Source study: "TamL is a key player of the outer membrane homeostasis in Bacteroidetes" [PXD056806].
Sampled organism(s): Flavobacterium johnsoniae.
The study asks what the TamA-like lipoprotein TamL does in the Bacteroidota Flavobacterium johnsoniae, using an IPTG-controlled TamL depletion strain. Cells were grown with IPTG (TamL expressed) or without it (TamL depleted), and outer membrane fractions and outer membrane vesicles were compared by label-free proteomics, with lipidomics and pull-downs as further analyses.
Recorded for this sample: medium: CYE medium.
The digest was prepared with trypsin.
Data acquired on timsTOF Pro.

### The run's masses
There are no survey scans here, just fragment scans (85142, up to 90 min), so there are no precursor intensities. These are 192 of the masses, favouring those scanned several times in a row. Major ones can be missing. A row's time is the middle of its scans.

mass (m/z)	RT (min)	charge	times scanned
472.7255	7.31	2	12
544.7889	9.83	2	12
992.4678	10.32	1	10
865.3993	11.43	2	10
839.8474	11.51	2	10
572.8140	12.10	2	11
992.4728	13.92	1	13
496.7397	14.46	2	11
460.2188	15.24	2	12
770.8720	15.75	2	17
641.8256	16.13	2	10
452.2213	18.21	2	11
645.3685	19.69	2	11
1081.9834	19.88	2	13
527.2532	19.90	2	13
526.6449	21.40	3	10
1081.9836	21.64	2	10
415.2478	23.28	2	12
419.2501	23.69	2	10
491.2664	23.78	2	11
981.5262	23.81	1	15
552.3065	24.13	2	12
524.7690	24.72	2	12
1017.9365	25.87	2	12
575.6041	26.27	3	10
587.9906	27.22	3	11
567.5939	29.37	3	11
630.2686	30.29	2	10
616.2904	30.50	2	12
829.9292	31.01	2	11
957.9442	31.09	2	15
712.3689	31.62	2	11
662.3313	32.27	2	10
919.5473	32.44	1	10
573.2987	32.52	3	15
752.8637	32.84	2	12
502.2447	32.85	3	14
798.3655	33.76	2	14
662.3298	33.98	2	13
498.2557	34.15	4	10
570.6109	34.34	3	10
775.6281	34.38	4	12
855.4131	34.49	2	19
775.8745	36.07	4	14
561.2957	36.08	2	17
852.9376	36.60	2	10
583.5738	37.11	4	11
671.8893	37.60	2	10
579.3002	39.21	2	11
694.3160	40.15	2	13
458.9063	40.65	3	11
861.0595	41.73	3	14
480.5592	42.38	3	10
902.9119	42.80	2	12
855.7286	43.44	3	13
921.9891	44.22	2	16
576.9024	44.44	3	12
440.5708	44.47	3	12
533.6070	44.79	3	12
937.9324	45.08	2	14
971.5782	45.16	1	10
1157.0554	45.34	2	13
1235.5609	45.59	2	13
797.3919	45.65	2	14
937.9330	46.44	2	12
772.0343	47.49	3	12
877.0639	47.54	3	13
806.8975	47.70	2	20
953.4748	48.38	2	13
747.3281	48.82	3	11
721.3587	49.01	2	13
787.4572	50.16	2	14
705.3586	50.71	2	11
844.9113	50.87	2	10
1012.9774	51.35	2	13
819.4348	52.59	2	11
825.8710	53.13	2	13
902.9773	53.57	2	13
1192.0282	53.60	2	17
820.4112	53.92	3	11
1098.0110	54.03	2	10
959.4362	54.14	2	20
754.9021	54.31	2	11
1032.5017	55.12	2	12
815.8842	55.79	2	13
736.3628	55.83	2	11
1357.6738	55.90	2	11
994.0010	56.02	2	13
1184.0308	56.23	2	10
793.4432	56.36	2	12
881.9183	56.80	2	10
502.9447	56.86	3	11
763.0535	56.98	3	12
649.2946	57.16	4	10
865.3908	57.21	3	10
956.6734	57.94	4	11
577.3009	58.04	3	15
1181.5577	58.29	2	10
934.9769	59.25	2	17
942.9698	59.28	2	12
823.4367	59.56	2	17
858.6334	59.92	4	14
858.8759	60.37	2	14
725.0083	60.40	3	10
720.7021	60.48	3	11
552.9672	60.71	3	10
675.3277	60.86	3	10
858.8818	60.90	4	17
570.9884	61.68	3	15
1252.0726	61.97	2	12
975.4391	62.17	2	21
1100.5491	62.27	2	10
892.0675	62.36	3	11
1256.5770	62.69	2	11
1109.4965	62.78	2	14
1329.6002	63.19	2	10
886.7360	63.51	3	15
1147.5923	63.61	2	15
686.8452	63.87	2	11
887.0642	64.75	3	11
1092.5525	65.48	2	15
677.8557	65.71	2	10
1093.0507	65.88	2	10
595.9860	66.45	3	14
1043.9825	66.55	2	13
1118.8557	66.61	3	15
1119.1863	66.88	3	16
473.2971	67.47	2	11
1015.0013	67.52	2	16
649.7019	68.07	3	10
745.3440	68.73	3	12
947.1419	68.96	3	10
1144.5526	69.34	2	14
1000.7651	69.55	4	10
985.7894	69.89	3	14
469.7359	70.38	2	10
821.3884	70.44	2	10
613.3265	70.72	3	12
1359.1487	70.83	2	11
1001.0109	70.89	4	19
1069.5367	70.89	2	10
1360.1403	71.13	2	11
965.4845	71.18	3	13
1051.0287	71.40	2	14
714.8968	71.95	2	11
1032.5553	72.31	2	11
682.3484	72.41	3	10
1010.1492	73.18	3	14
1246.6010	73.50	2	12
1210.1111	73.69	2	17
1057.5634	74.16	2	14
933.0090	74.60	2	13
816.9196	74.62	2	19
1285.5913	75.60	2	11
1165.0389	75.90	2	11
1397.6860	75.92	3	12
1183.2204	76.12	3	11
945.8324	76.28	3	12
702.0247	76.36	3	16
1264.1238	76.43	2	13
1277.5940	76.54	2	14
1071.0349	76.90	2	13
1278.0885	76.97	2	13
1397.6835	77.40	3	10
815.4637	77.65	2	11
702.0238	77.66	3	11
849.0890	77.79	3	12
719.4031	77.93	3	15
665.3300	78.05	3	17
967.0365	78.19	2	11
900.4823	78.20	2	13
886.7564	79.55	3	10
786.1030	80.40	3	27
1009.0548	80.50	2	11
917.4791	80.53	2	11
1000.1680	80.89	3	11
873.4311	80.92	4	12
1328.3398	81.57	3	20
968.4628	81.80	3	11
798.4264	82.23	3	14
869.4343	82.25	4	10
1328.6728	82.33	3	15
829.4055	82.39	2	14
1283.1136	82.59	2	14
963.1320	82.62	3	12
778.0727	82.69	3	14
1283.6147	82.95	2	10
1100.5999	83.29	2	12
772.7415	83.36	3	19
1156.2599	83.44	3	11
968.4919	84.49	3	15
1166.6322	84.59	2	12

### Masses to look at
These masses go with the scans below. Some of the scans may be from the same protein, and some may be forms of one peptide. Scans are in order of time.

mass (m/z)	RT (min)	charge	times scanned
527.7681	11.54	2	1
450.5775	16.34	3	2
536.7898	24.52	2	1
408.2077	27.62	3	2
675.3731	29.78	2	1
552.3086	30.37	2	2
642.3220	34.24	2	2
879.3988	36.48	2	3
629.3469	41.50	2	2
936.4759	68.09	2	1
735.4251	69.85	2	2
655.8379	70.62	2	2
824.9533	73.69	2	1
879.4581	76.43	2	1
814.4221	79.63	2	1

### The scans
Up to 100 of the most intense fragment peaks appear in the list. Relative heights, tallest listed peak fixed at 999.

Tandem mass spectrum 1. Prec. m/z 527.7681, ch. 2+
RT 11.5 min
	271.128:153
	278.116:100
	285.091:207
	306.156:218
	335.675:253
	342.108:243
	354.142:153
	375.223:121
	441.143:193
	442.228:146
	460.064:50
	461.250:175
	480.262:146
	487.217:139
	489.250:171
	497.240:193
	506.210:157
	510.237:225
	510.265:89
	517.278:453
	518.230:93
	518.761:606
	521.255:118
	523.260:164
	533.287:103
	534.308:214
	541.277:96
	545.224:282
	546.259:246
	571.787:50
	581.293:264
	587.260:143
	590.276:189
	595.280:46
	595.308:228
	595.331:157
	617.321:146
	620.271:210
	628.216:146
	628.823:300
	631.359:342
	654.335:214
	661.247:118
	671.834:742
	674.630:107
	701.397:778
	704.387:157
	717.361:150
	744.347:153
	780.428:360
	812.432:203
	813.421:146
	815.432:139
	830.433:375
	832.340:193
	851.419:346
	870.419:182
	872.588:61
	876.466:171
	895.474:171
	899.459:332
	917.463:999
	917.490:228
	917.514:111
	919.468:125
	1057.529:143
Annotated peaks: y5 (517.278), y7 (701.397), y8 (830.433), y9 (917.463), b3 (354.142), b6 (595.280), y8-H2O (812.432), y8-NH3 (813.421), y9-H2O (899.459), parent-H2O 2+ (518.761)
Match: HSEALGGVER
Confidence in the match: 99%
Source protein: Probable oxidoreductase, LLM family (SAMN05444388_104266, A0A1M6UST1)

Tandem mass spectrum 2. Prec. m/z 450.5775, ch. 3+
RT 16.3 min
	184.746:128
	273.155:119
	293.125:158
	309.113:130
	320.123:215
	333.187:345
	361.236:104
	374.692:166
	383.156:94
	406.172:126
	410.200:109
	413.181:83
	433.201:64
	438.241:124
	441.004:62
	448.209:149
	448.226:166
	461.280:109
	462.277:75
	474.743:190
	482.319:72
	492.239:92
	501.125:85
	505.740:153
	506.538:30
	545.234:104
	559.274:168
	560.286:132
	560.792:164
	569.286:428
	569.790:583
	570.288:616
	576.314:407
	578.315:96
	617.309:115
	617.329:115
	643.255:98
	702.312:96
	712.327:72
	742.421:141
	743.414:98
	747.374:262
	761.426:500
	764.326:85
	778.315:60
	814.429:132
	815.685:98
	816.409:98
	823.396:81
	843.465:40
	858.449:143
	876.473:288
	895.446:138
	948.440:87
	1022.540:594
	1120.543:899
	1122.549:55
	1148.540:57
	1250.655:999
Annotated peaks: y4 (461.280), y5 (576.314), y7 (761.426), y8 2+ (438.241), y9 (1022.540), y10 2+ (569.286), y11 (1250.655), y7-H2O (743.414), y8-NH3 (858.449), y10-NH3 (1120.543), y10-H2O 2+ (560.286), y11-NH3 2+ (617.309), y10-H2O 2+ isotope (560.792), y10 2+ isotope (569.790), y10 2+ 2nd isotope (570.288)
Match: VLDFNGKDTGRK
Confidence in the match: 99%
Source protein: Large ribosomal subunit protein uL4 (rplD, A5FMY0)

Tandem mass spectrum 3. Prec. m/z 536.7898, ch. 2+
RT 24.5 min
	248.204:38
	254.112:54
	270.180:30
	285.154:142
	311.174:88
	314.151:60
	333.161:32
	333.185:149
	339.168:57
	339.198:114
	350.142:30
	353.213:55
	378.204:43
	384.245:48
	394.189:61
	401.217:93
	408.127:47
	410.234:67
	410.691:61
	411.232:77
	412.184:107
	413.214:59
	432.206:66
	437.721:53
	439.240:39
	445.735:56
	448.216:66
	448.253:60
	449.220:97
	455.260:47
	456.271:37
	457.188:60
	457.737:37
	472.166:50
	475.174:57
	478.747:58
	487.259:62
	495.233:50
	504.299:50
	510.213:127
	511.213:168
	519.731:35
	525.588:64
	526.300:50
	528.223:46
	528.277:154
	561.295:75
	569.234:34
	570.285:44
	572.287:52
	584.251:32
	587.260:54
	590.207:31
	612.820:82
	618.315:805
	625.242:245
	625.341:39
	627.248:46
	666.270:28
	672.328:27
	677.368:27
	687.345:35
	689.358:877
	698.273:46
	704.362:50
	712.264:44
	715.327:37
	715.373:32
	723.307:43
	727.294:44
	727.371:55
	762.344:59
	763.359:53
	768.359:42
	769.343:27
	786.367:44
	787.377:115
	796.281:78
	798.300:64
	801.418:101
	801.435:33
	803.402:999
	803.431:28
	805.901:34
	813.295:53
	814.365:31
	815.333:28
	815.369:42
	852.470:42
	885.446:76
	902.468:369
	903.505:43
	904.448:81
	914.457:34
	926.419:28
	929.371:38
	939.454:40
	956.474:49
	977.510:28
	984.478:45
Annotated peaks: y3 (333.185), y4 (448.216), y5 (561.295), y6 (618.315), y7 (689.358), y8 (803.402), y9 (902.468), y10 2+ (487.259), b3 (270.180), b5 (455.260), y7-NH3 (672.328), y8-NH3 (786.367), y9-NH3 (885.446), y10-NH3 (956.474), y10-NH3 2+ (478.747), parent-NH3 2+ (528.277), int AVN (285.154)
Match: VAVNAGIDASR
Confidence in the match: 99%
Source protein: OmpA-OmpF porin, OOP family (SAMN05444388_104169, A0A1M6V170)

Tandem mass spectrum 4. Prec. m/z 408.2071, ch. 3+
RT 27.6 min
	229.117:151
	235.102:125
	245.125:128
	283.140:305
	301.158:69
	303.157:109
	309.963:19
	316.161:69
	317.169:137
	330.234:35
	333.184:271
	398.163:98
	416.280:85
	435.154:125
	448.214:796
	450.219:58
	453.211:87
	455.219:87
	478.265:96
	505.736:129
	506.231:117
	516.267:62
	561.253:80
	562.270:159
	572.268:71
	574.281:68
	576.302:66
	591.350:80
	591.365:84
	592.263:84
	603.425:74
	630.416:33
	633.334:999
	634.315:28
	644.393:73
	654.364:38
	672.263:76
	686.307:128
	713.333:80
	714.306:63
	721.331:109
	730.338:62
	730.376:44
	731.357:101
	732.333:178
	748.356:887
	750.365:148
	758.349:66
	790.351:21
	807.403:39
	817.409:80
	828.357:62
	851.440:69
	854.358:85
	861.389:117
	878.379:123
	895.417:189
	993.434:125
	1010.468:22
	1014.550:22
Annotated peaks: y3 (333.184), y4 (448.214), y5 (576.302), y6 (633.334), y6 2+ (317.169), y7 (748.356), y8 (895.417), y9 (1010.468), y9 2+ (505.736), y10 2+ (562.270), y3-NH3 (316.161), y7-H2O (730.338), y9-NH3 (993.434), b5-H2O (572.268), int LD (229.117)
Match: VLDFN(+0.98)GKDTGR
Confidence in the match: 99%
Source protein: Large ribosomal subunit protein uL4 (rplD, A5FMY0)

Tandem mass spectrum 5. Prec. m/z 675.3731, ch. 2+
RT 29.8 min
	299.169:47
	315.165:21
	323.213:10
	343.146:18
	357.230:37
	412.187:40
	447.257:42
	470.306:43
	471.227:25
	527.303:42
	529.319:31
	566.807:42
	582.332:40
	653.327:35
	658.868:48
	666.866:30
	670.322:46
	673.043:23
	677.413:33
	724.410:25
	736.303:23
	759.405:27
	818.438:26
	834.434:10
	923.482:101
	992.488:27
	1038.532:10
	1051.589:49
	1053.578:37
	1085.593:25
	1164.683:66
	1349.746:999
Annotated peaks: y5 (447.257), y9 (923.482), y10 (1051.589), y11 (1164.683), b3 (299.169), b11 2+ (566.807), y8-H2O (834.434), parent-NH3 2+ (666.866), parent (1349.746)
Match: NAIKAEYLTAGAK
Confidence in the match: 90%
Source protein: RND efflux system, outer membrane lipoprotein, NodT family (Fjoh_4409, A5FBL1)

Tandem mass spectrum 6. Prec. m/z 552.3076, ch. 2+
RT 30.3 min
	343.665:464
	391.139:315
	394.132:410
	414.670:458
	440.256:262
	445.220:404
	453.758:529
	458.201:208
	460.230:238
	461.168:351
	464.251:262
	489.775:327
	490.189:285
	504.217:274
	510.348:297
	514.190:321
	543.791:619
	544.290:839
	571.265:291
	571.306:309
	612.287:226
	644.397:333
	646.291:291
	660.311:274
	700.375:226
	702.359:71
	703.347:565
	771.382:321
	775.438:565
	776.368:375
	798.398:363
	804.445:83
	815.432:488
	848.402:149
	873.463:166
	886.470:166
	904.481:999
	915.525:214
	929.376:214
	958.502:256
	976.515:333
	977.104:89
Annotated peaks: y6 (644.397), y7 (775.438), y8 (904.481), b7 (815.432), b8 (886.470), int AEME (461.168)
Match: KAEMELIAAK
Confidence in the match: 99%
Source protein: RND efflux system, outer membrane lipoprotein, NodT family (Fjoh_4409, A5FBL1)

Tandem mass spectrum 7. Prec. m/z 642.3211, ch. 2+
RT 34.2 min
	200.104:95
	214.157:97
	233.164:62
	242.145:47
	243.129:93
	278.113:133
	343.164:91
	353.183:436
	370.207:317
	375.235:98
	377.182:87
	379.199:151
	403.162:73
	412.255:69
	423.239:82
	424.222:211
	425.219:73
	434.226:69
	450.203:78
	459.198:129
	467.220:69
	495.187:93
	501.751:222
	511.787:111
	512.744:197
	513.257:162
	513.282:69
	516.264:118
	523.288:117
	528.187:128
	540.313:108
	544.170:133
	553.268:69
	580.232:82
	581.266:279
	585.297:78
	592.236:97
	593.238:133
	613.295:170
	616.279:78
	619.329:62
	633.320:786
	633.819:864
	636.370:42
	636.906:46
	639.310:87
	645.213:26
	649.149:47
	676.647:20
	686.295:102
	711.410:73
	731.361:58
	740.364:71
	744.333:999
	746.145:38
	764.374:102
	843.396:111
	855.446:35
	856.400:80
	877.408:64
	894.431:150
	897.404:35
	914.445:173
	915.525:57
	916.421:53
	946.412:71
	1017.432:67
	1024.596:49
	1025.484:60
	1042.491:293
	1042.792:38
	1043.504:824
Annotated peaks: y3 (467.220), y4 (581.266), y5 (744.333), y6 (843.396), y8 (1042.491), b3 (370.207), b5 (540.313), y7-NH3 (897.404), y8-H2O 2+ (512.744), b3-NH3 (353.183), b4-NH3 (424.222), b5-NH3 (523.288), a2 (214.157), parent-H2O 2+ (633.320), int QA (200.104), int YN (278.113), int VYN (377.182), int IQAV (412.255), parent-H2O 2+ isotope (633.819)
Match: QIQAVYNYER
Confidence in the match: 99%
Source protein: RND efflux system, outer membrane lipoprotein, NodT family (Fjoh_4409, A5FBL1)

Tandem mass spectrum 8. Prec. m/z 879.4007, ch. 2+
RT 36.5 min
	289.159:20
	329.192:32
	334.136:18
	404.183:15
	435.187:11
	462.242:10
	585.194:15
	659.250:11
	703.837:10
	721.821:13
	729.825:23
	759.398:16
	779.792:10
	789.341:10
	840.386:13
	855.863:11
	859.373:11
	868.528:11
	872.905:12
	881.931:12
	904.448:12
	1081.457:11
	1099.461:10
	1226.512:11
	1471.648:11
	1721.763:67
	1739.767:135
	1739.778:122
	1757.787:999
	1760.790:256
Annotated peaks: y3 (329.192), y8 (904.448), y14 2+ (703.837), b3-H2O (334.136), b4-H2O (435.187)
Match: YTSTGSGEATTEIMPGR
Confidence in the match: 60%
Other candidates: another sequence or form (confidence 40%)
Source protein: RND efflux system, outer membrane lipoprotein, NodT family (Fjoh_4409, A5FBL1), if the peptide is right

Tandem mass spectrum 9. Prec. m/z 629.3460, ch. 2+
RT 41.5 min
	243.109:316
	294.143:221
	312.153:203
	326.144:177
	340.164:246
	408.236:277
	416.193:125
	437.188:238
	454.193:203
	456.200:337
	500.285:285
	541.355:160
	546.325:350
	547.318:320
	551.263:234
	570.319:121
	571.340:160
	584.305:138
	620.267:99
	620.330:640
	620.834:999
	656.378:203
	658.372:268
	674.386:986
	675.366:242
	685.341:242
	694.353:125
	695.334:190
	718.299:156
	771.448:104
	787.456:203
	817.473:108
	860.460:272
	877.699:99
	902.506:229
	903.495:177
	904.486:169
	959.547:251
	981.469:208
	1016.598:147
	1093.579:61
Annotated peaks: y5 (546.325), y6 (674.386), b2 (243.109), b5 (584.305), y6-H2O (656.378), b4-NH3 (454.193), b6-H2O (694.353), b6-NH3 (695.334), b9-NH3 (981.469), parent-NH3 2+ (620.834)
Match: QNIDIQTNALK
Confidence in the match: 99%
Source protein: RND efflux system, outer membrane lipoprotein, NodT family (Fjoh_4409, A5FBL1)

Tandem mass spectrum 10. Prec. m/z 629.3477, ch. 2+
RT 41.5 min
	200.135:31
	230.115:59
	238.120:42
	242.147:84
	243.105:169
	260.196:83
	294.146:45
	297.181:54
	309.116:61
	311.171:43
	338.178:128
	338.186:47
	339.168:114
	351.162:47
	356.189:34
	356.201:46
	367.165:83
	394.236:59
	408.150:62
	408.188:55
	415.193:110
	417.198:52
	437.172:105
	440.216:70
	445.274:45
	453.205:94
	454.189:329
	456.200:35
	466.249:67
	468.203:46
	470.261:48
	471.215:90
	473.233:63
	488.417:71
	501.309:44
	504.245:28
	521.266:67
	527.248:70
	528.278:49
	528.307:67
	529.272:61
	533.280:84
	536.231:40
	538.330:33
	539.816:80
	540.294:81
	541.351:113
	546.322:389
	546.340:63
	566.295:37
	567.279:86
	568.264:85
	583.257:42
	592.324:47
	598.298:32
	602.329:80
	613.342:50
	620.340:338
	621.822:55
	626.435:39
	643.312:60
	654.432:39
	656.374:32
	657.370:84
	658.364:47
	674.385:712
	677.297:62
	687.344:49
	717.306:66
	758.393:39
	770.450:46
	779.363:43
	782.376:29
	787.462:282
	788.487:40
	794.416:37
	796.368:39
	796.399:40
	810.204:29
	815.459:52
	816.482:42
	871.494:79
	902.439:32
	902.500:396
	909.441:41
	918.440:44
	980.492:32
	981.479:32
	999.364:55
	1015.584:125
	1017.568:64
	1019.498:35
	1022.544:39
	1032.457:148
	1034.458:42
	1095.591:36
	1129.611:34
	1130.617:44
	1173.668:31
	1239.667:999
The same precursor as scan 9 and at about the same time. Recurring here: that scan's b2, y5 and y6.
Annotated peaks: y2 (260.196), y4 (445.274), y5 (546.322), y6 (674.385), y7 (787.462), y7 2+ (394.236), y8 (902.500), y9 (1015.584), y10 (1129.611), b2 (243.105), b3 (356.189), b4 (471.215), y5-H2O (528.307), y6-H2O (656.374), y7-NH3 (770.450), b3-H2O (338.186), b3-NH3 (339.168), b4-H2O (453.205), b4-NH3 (454.189), b5-H2O (566.295), b5-NH3 (567.279), b7-NH3 (796.368), b8-H2O (909.441), b9-H2O (980.492), b9-NH3 (981.479), parent-H2O 2+ (620.340), int IQ (242.147), int QTNA (415.193), int IDIQ (470.261), y10 isotope (1130.617)
Match: QNIDIQTNALK
Confidence in the match: 99%
Source protein: RND efflux system, outer membrane lipoprotein, NodT family (Fjoh_4409, A5FBL1)

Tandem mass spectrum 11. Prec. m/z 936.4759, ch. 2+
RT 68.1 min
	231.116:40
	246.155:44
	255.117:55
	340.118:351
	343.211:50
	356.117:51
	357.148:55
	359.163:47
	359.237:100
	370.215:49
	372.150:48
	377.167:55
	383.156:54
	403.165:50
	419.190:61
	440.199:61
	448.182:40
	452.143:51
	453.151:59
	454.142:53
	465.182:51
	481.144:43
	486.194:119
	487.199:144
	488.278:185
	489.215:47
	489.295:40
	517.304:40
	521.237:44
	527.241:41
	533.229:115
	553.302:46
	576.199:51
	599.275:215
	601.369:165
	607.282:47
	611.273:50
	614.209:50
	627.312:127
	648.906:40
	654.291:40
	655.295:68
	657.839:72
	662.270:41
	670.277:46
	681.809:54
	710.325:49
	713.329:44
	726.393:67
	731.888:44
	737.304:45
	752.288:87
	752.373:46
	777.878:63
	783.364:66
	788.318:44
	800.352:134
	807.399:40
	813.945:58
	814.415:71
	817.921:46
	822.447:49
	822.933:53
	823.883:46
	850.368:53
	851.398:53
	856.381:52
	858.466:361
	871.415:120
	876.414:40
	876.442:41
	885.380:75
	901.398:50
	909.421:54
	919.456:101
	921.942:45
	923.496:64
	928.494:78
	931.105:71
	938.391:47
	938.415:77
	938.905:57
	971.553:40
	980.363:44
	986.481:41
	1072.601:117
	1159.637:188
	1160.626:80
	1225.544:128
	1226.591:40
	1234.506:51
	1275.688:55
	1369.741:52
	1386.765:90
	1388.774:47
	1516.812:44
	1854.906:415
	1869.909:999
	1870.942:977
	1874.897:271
Annotated peaks: y2 (246.155), y3 (359.237), y4 (488.278), y5 (601.369), y7 (858.466), y8 (971.553), y9 (1072.601), y10 (1159.637), y12 (1386.765), y14 2+ (822.447), b3 (357.148), b4 (486.194), b5 (599.275), b6 (713.329), b7 (800.352), b8 (901.398), y12-NH3 (1369.741), b3-NH3 (340.118), int NQE (372.150)
Match: NNQELNSTLQEIEIAR
Confidence in the match: 99%
Source protein: RND efflux system, outer membrane lipoprotein, NodT family (Fjoh_4409, A5FBL1)

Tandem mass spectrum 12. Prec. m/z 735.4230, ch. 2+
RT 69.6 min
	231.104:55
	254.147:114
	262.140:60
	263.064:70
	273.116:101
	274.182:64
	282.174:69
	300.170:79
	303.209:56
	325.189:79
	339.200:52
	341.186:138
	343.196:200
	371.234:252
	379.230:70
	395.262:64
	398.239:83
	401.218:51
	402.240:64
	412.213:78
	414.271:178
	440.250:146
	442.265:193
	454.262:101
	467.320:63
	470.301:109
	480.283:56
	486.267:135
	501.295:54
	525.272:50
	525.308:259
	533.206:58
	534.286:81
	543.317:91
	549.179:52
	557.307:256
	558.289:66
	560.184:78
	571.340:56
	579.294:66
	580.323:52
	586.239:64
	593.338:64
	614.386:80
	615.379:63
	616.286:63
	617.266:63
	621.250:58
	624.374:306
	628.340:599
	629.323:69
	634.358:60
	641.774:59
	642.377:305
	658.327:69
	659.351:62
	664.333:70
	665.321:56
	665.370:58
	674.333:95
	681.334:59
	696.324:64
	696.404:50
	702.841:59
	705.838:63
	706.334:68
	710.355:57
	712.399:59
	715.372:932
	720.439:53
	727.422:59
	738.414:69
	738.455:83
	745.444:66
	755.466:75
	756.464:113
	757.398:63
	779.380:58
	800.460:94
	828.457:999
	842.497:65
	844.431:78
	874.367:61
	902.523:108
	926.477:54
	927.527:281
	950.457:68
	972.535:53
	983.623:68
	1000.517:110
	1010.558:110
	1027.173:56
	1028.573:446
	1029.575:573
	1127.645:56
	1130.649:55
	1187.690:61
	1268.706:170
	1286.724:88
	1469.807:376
Annotated peaks: y3 (371.234), y4 (486.267), y5 (557.307), y6 (628.340), y7 (715.372), y8 (828.457), y9 (927.527), y10 (1028.573), y11 (1127.645), b4 (343.196), b5 (442.265), b6 (543.317), b7 (642.377), b8 (755.466), b9 (842.497), y10-H2O (1010.558), y13-H2O 2+ (634.358), b3-H2O (254.147), b4-H2O (325.189), b6-H2O (525.308), b7-H2O (624.374), a5 (414.271), a7 (614.386), y10 isotope (1029.575)
Match: LASAVTVLSAADPVR
Confidence in the match: 99%
Source protein: Probable oxidoreductase, LLM family (SAMN05444388_104266, A0A1M6UST1)

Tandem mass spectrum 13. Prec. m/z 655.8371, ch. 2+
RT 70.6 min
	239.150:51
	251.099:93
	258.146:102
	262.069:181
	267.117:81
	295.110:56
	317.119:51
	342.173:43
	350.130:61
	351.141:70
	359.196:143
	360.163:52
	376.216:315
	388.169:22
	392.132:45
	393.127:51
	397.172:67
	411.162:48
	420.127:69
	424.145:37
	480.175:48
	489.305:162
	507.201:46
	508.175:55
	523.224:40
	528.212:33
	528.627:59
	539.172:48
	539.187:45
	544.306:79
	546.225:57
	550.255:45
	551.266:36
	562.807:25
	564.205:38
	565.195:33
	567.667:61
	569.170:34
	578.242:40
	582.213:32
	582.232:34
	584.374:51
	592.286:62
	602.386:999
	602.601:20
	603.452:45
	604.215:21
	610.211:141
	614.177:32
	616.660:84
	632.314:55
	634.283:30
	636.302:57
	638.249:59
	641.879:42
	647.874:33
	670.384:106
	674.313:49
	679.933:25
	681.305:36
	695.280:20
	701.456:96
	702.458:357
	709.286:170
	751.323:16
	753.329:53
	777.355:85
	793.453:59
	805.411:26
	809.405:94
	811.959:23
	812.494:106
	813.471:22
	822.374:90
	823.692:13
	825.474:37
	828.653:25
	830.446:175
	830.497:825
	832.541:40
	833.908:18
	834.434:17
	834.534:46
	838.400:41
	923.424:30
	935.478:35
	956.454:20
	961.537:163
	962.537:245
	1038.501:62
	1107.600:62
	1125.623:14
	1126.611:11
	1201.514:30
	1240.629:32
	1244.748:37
Annotated peaks: y3 (376.216), y4 (489.305), y5 (602.386), y6 (701.456), y7 (830.497), y8 (961.537), y9 2+ (562.807), b3 (350.130), b5 (610.211), b6 (709.286), b7 (822.374), y2-NH3 (258.146), y3-NH3 (359.196), y5-H2O (584.374), y7-H2O (812.494), y7-NH3 (813.471), int YM-CO (267.117), int YM (295.110), int YMEV (523.224)
Match: ADYMEVLLTQK
Confidence in the match: 99%
Source protein: RND efflux system, outer membrane lipoprotein, NodT family (Fjoh_4409, A5FBL1)

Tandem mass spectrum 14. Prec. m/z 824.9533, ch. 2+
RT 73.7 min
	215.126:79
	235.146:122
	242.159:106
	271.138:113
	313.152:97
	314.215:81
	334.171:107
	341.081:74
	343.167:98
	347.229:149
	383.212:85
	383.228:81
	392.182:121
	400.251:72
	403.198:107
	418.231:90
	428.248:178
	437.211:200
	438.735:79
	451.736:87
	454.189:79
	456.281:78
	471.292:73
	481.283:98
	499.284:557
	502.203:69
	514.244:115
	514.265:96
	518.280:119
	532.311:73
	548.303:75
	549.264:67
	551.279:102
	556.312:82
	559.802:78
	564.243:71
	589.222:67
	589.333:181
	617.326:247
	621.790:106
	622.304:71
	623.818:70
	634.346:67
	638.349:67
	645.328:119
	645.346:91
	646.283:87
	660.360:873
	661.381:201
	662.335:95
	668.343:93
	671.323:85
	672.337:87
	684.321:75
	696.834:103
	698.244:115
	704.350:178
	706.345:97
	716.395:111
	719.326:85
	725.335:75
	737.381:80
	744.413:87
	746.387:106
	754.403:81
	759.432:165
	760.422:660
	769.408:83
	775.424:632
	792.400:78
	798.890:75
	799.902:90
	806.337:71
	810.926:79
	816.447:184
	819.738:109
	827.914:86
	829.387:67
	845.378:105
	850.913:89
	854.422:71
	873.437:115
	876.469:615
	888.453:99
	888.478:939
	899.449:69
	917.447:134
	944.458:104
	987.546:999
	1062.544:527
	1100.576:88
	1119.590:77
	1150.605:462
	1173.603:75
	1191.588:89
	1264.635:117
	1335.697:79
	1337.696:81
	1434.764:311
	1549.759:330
Annotated peaks: y3 (347.229), y5 (589.333), y6 (660.360), y7 (759.432), y8 (888.478), y9 (987.546), y10 (1150.605), y12 (1335.697), y12 2+ (668.343), y13 (1434.764), b4 (428.248), b5 (499.284), b5-H2O (481.283), b6-NH3 (645.328), b8-NH3 (873.437), a4 (400.251), a5 (471.292), parent-NH3 2+ (816.447), int YVE (392.182)
Match: TLVNAYVEVANQLSK
Confidence in the match: 99%
Source protein: RND efflux system, outer membrane lipoprotein, NodT family (Fjoh_4409, A5FBL1)

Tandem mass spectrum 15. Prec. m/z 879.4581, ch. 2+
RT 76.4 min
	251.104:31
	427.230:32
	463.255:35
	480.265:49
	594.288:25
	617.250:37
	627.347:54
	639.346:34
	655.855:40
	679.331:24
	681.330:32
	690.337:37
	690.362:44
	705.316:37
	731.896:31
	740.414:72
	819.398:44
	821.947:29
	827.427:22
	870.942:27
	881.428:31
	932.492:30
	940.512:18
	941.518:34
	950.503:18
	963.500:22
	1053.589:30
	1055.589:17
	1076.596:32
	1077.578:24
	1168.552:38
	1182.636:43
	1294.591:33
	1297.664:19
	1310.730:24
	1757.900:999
Annotated peaks: y6 (690.362), y7 (827.427), y8 (940.512), y9 (1053.589), y14 2+ (740.414), y15 2+ (821.947), b7 (705.316), y14-NH3 2+ (731.896), a2 (251.104), parent-NH3 2+ (870.942), parent (1757.900)
Match: DYGIGAQILHDIDISK
Confidence in the match: 90%
Source protein: 3,4-dihydroxy-2-butanone 4-phosphate synthase (ribB, A5FI32)

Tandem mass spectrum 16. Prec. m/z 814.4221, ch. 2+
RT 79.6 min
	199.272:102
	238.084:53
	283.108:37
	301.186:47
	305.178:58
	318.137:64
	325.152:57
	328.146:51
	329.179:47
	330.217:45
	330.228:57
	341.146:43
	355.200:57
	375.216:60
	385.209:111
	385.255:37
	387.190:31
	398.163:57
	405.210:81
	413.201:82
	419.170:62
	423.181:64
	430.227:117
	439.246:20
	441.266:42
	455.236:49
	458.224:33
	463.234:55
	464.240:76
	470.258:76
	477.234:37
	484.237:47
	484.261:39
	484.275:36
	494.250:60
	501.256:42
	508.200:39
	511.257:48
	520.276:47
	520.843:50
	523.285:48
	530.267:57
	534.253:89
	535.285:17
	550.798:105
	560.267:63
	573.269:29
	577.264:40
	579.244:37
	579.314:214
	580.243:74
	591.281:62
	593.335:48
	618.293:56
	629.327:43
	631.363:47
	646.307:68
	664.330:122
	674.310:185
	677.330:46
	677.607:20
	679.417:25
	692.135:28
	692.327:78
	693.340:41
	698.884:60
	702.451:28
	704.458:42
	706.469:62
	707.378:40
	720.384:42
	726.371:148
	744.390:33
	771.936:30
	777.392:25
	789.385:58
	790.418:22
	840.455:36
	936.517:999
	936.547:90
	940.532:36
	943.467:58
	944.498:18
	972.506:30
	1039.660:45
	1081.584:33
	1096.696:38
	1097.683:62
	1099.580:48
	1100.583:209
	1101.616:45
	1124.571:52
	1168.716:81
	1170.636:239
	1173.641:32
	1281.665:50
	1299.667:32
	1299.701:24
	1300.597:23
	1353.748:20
Annotated peaks: y3 (375.216), y5 (579.314), y6 (726.371), y8 (936.517), y9 (1099.580), y10 (1170.636), y11 (1299.667), b4 (329.179), b5 (458.224), b7 (692.327), b8 (789.385), y9-H2O (1081.584), y11-H2O (1281.665), y14-NH3 2+ (777.392), b6-H2O (511.257), b7-H2O (674.310), a4 (301.186), a5 (430.227), a7 (664.330), int AIEA (385.209), int IEAY (477.234), int PLFGFD (677.330)
Match: GSAIEAYPLFGFDLK
Confidence in the match: 99%
Source protein: Probable oxidoreductase, LLM family (SAMN05444388_104266, A0A1M6UST1)

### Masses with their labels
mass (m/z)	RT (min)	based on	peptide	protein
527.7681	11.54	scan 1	HSEALGGVER	Probable oxidoreductase, LLM family (A0A1M6UST1)
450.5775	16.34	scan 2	VLDFNGKDTGRK	rplD
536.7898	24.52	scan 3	VAVNAGIDASR	OmpA-OmpF porin, OOP family (A0A1M6V170)
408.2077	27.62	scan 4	VLDFN(+0.98)GKDTGR	rplD
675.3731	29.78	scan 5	NAIKAEYLTAGAK	RND efflux system, outer membrane lipoprotein, NodT family (A5FBL1)
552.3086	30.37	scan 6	KAEMELIAAK	RND efflux system, outer membrane lipoprotein, NodT family (A5FBL1)
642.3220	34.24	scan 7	QIQAVYNYER	RND efflux system, outer membrane lipoprotein, NodT family (A5FBL1)
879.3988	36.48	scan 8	YTSTGSGEATTEIMPGR (uncertain)	RND efflux system, outer membrane lipoprotein, NodT family (A5FBL1), if the peptide is right
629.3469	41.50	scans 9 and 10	QNIDIQTNALK	RND efflux system, outer membrane lipoprotein, NodT family (A5FBL1)
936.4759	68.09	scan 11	NNQELNSTLQEIEIAR	RND efflux system, outer membrane lipoprotein, NodT family (A5FBL1)
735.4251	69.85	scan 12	LASAVTVLSAADPVR	Probable oxidoreductase, LLM family (A0A1M6UST1)
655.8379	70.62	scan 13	ADYMEVLLTQK	RND efflux system, outer membrane lipoprotein, NodT family (A5FBL1)
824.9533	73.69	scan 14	TLVNAYVEVANQLSK	RND efflux system, outer membrane lipoprotein, NodT family (A5FBL1)
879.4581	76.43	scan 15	DYGIGAQILHDIDISK	ribB
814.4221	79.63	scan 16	GSAIEAYPLFGFDLK	Probable oxidoreductase, LLM family (A0A1M6UST1)

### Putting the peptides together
- Scans 1, 12 and 16: 3 peptides of Probable oxidoreductase, LLM family (SAMN05444388_104266, A0A1M6UST1). These scans cover residues 74-88, 111-125 and 298-307 of its 340 residues.
- Scans 2 and 4: 2 peptides of Large ribosomal subunit protein uL4 (rplD, A5FMY0). These scans cover residues 5-16 of its 209 residues.
- Scans 5, 6, 7, 9, 10, 11, 13 and 14: 7 peptides of RND efflux system, outer membrane lipoprotein, NodT family (Fjoh_4409, A5FBL1). These scans cover residues 74-89, 206-216, 303-312, 365-402 and 436-446 of its 478 residues. Scan 8 may belong here too.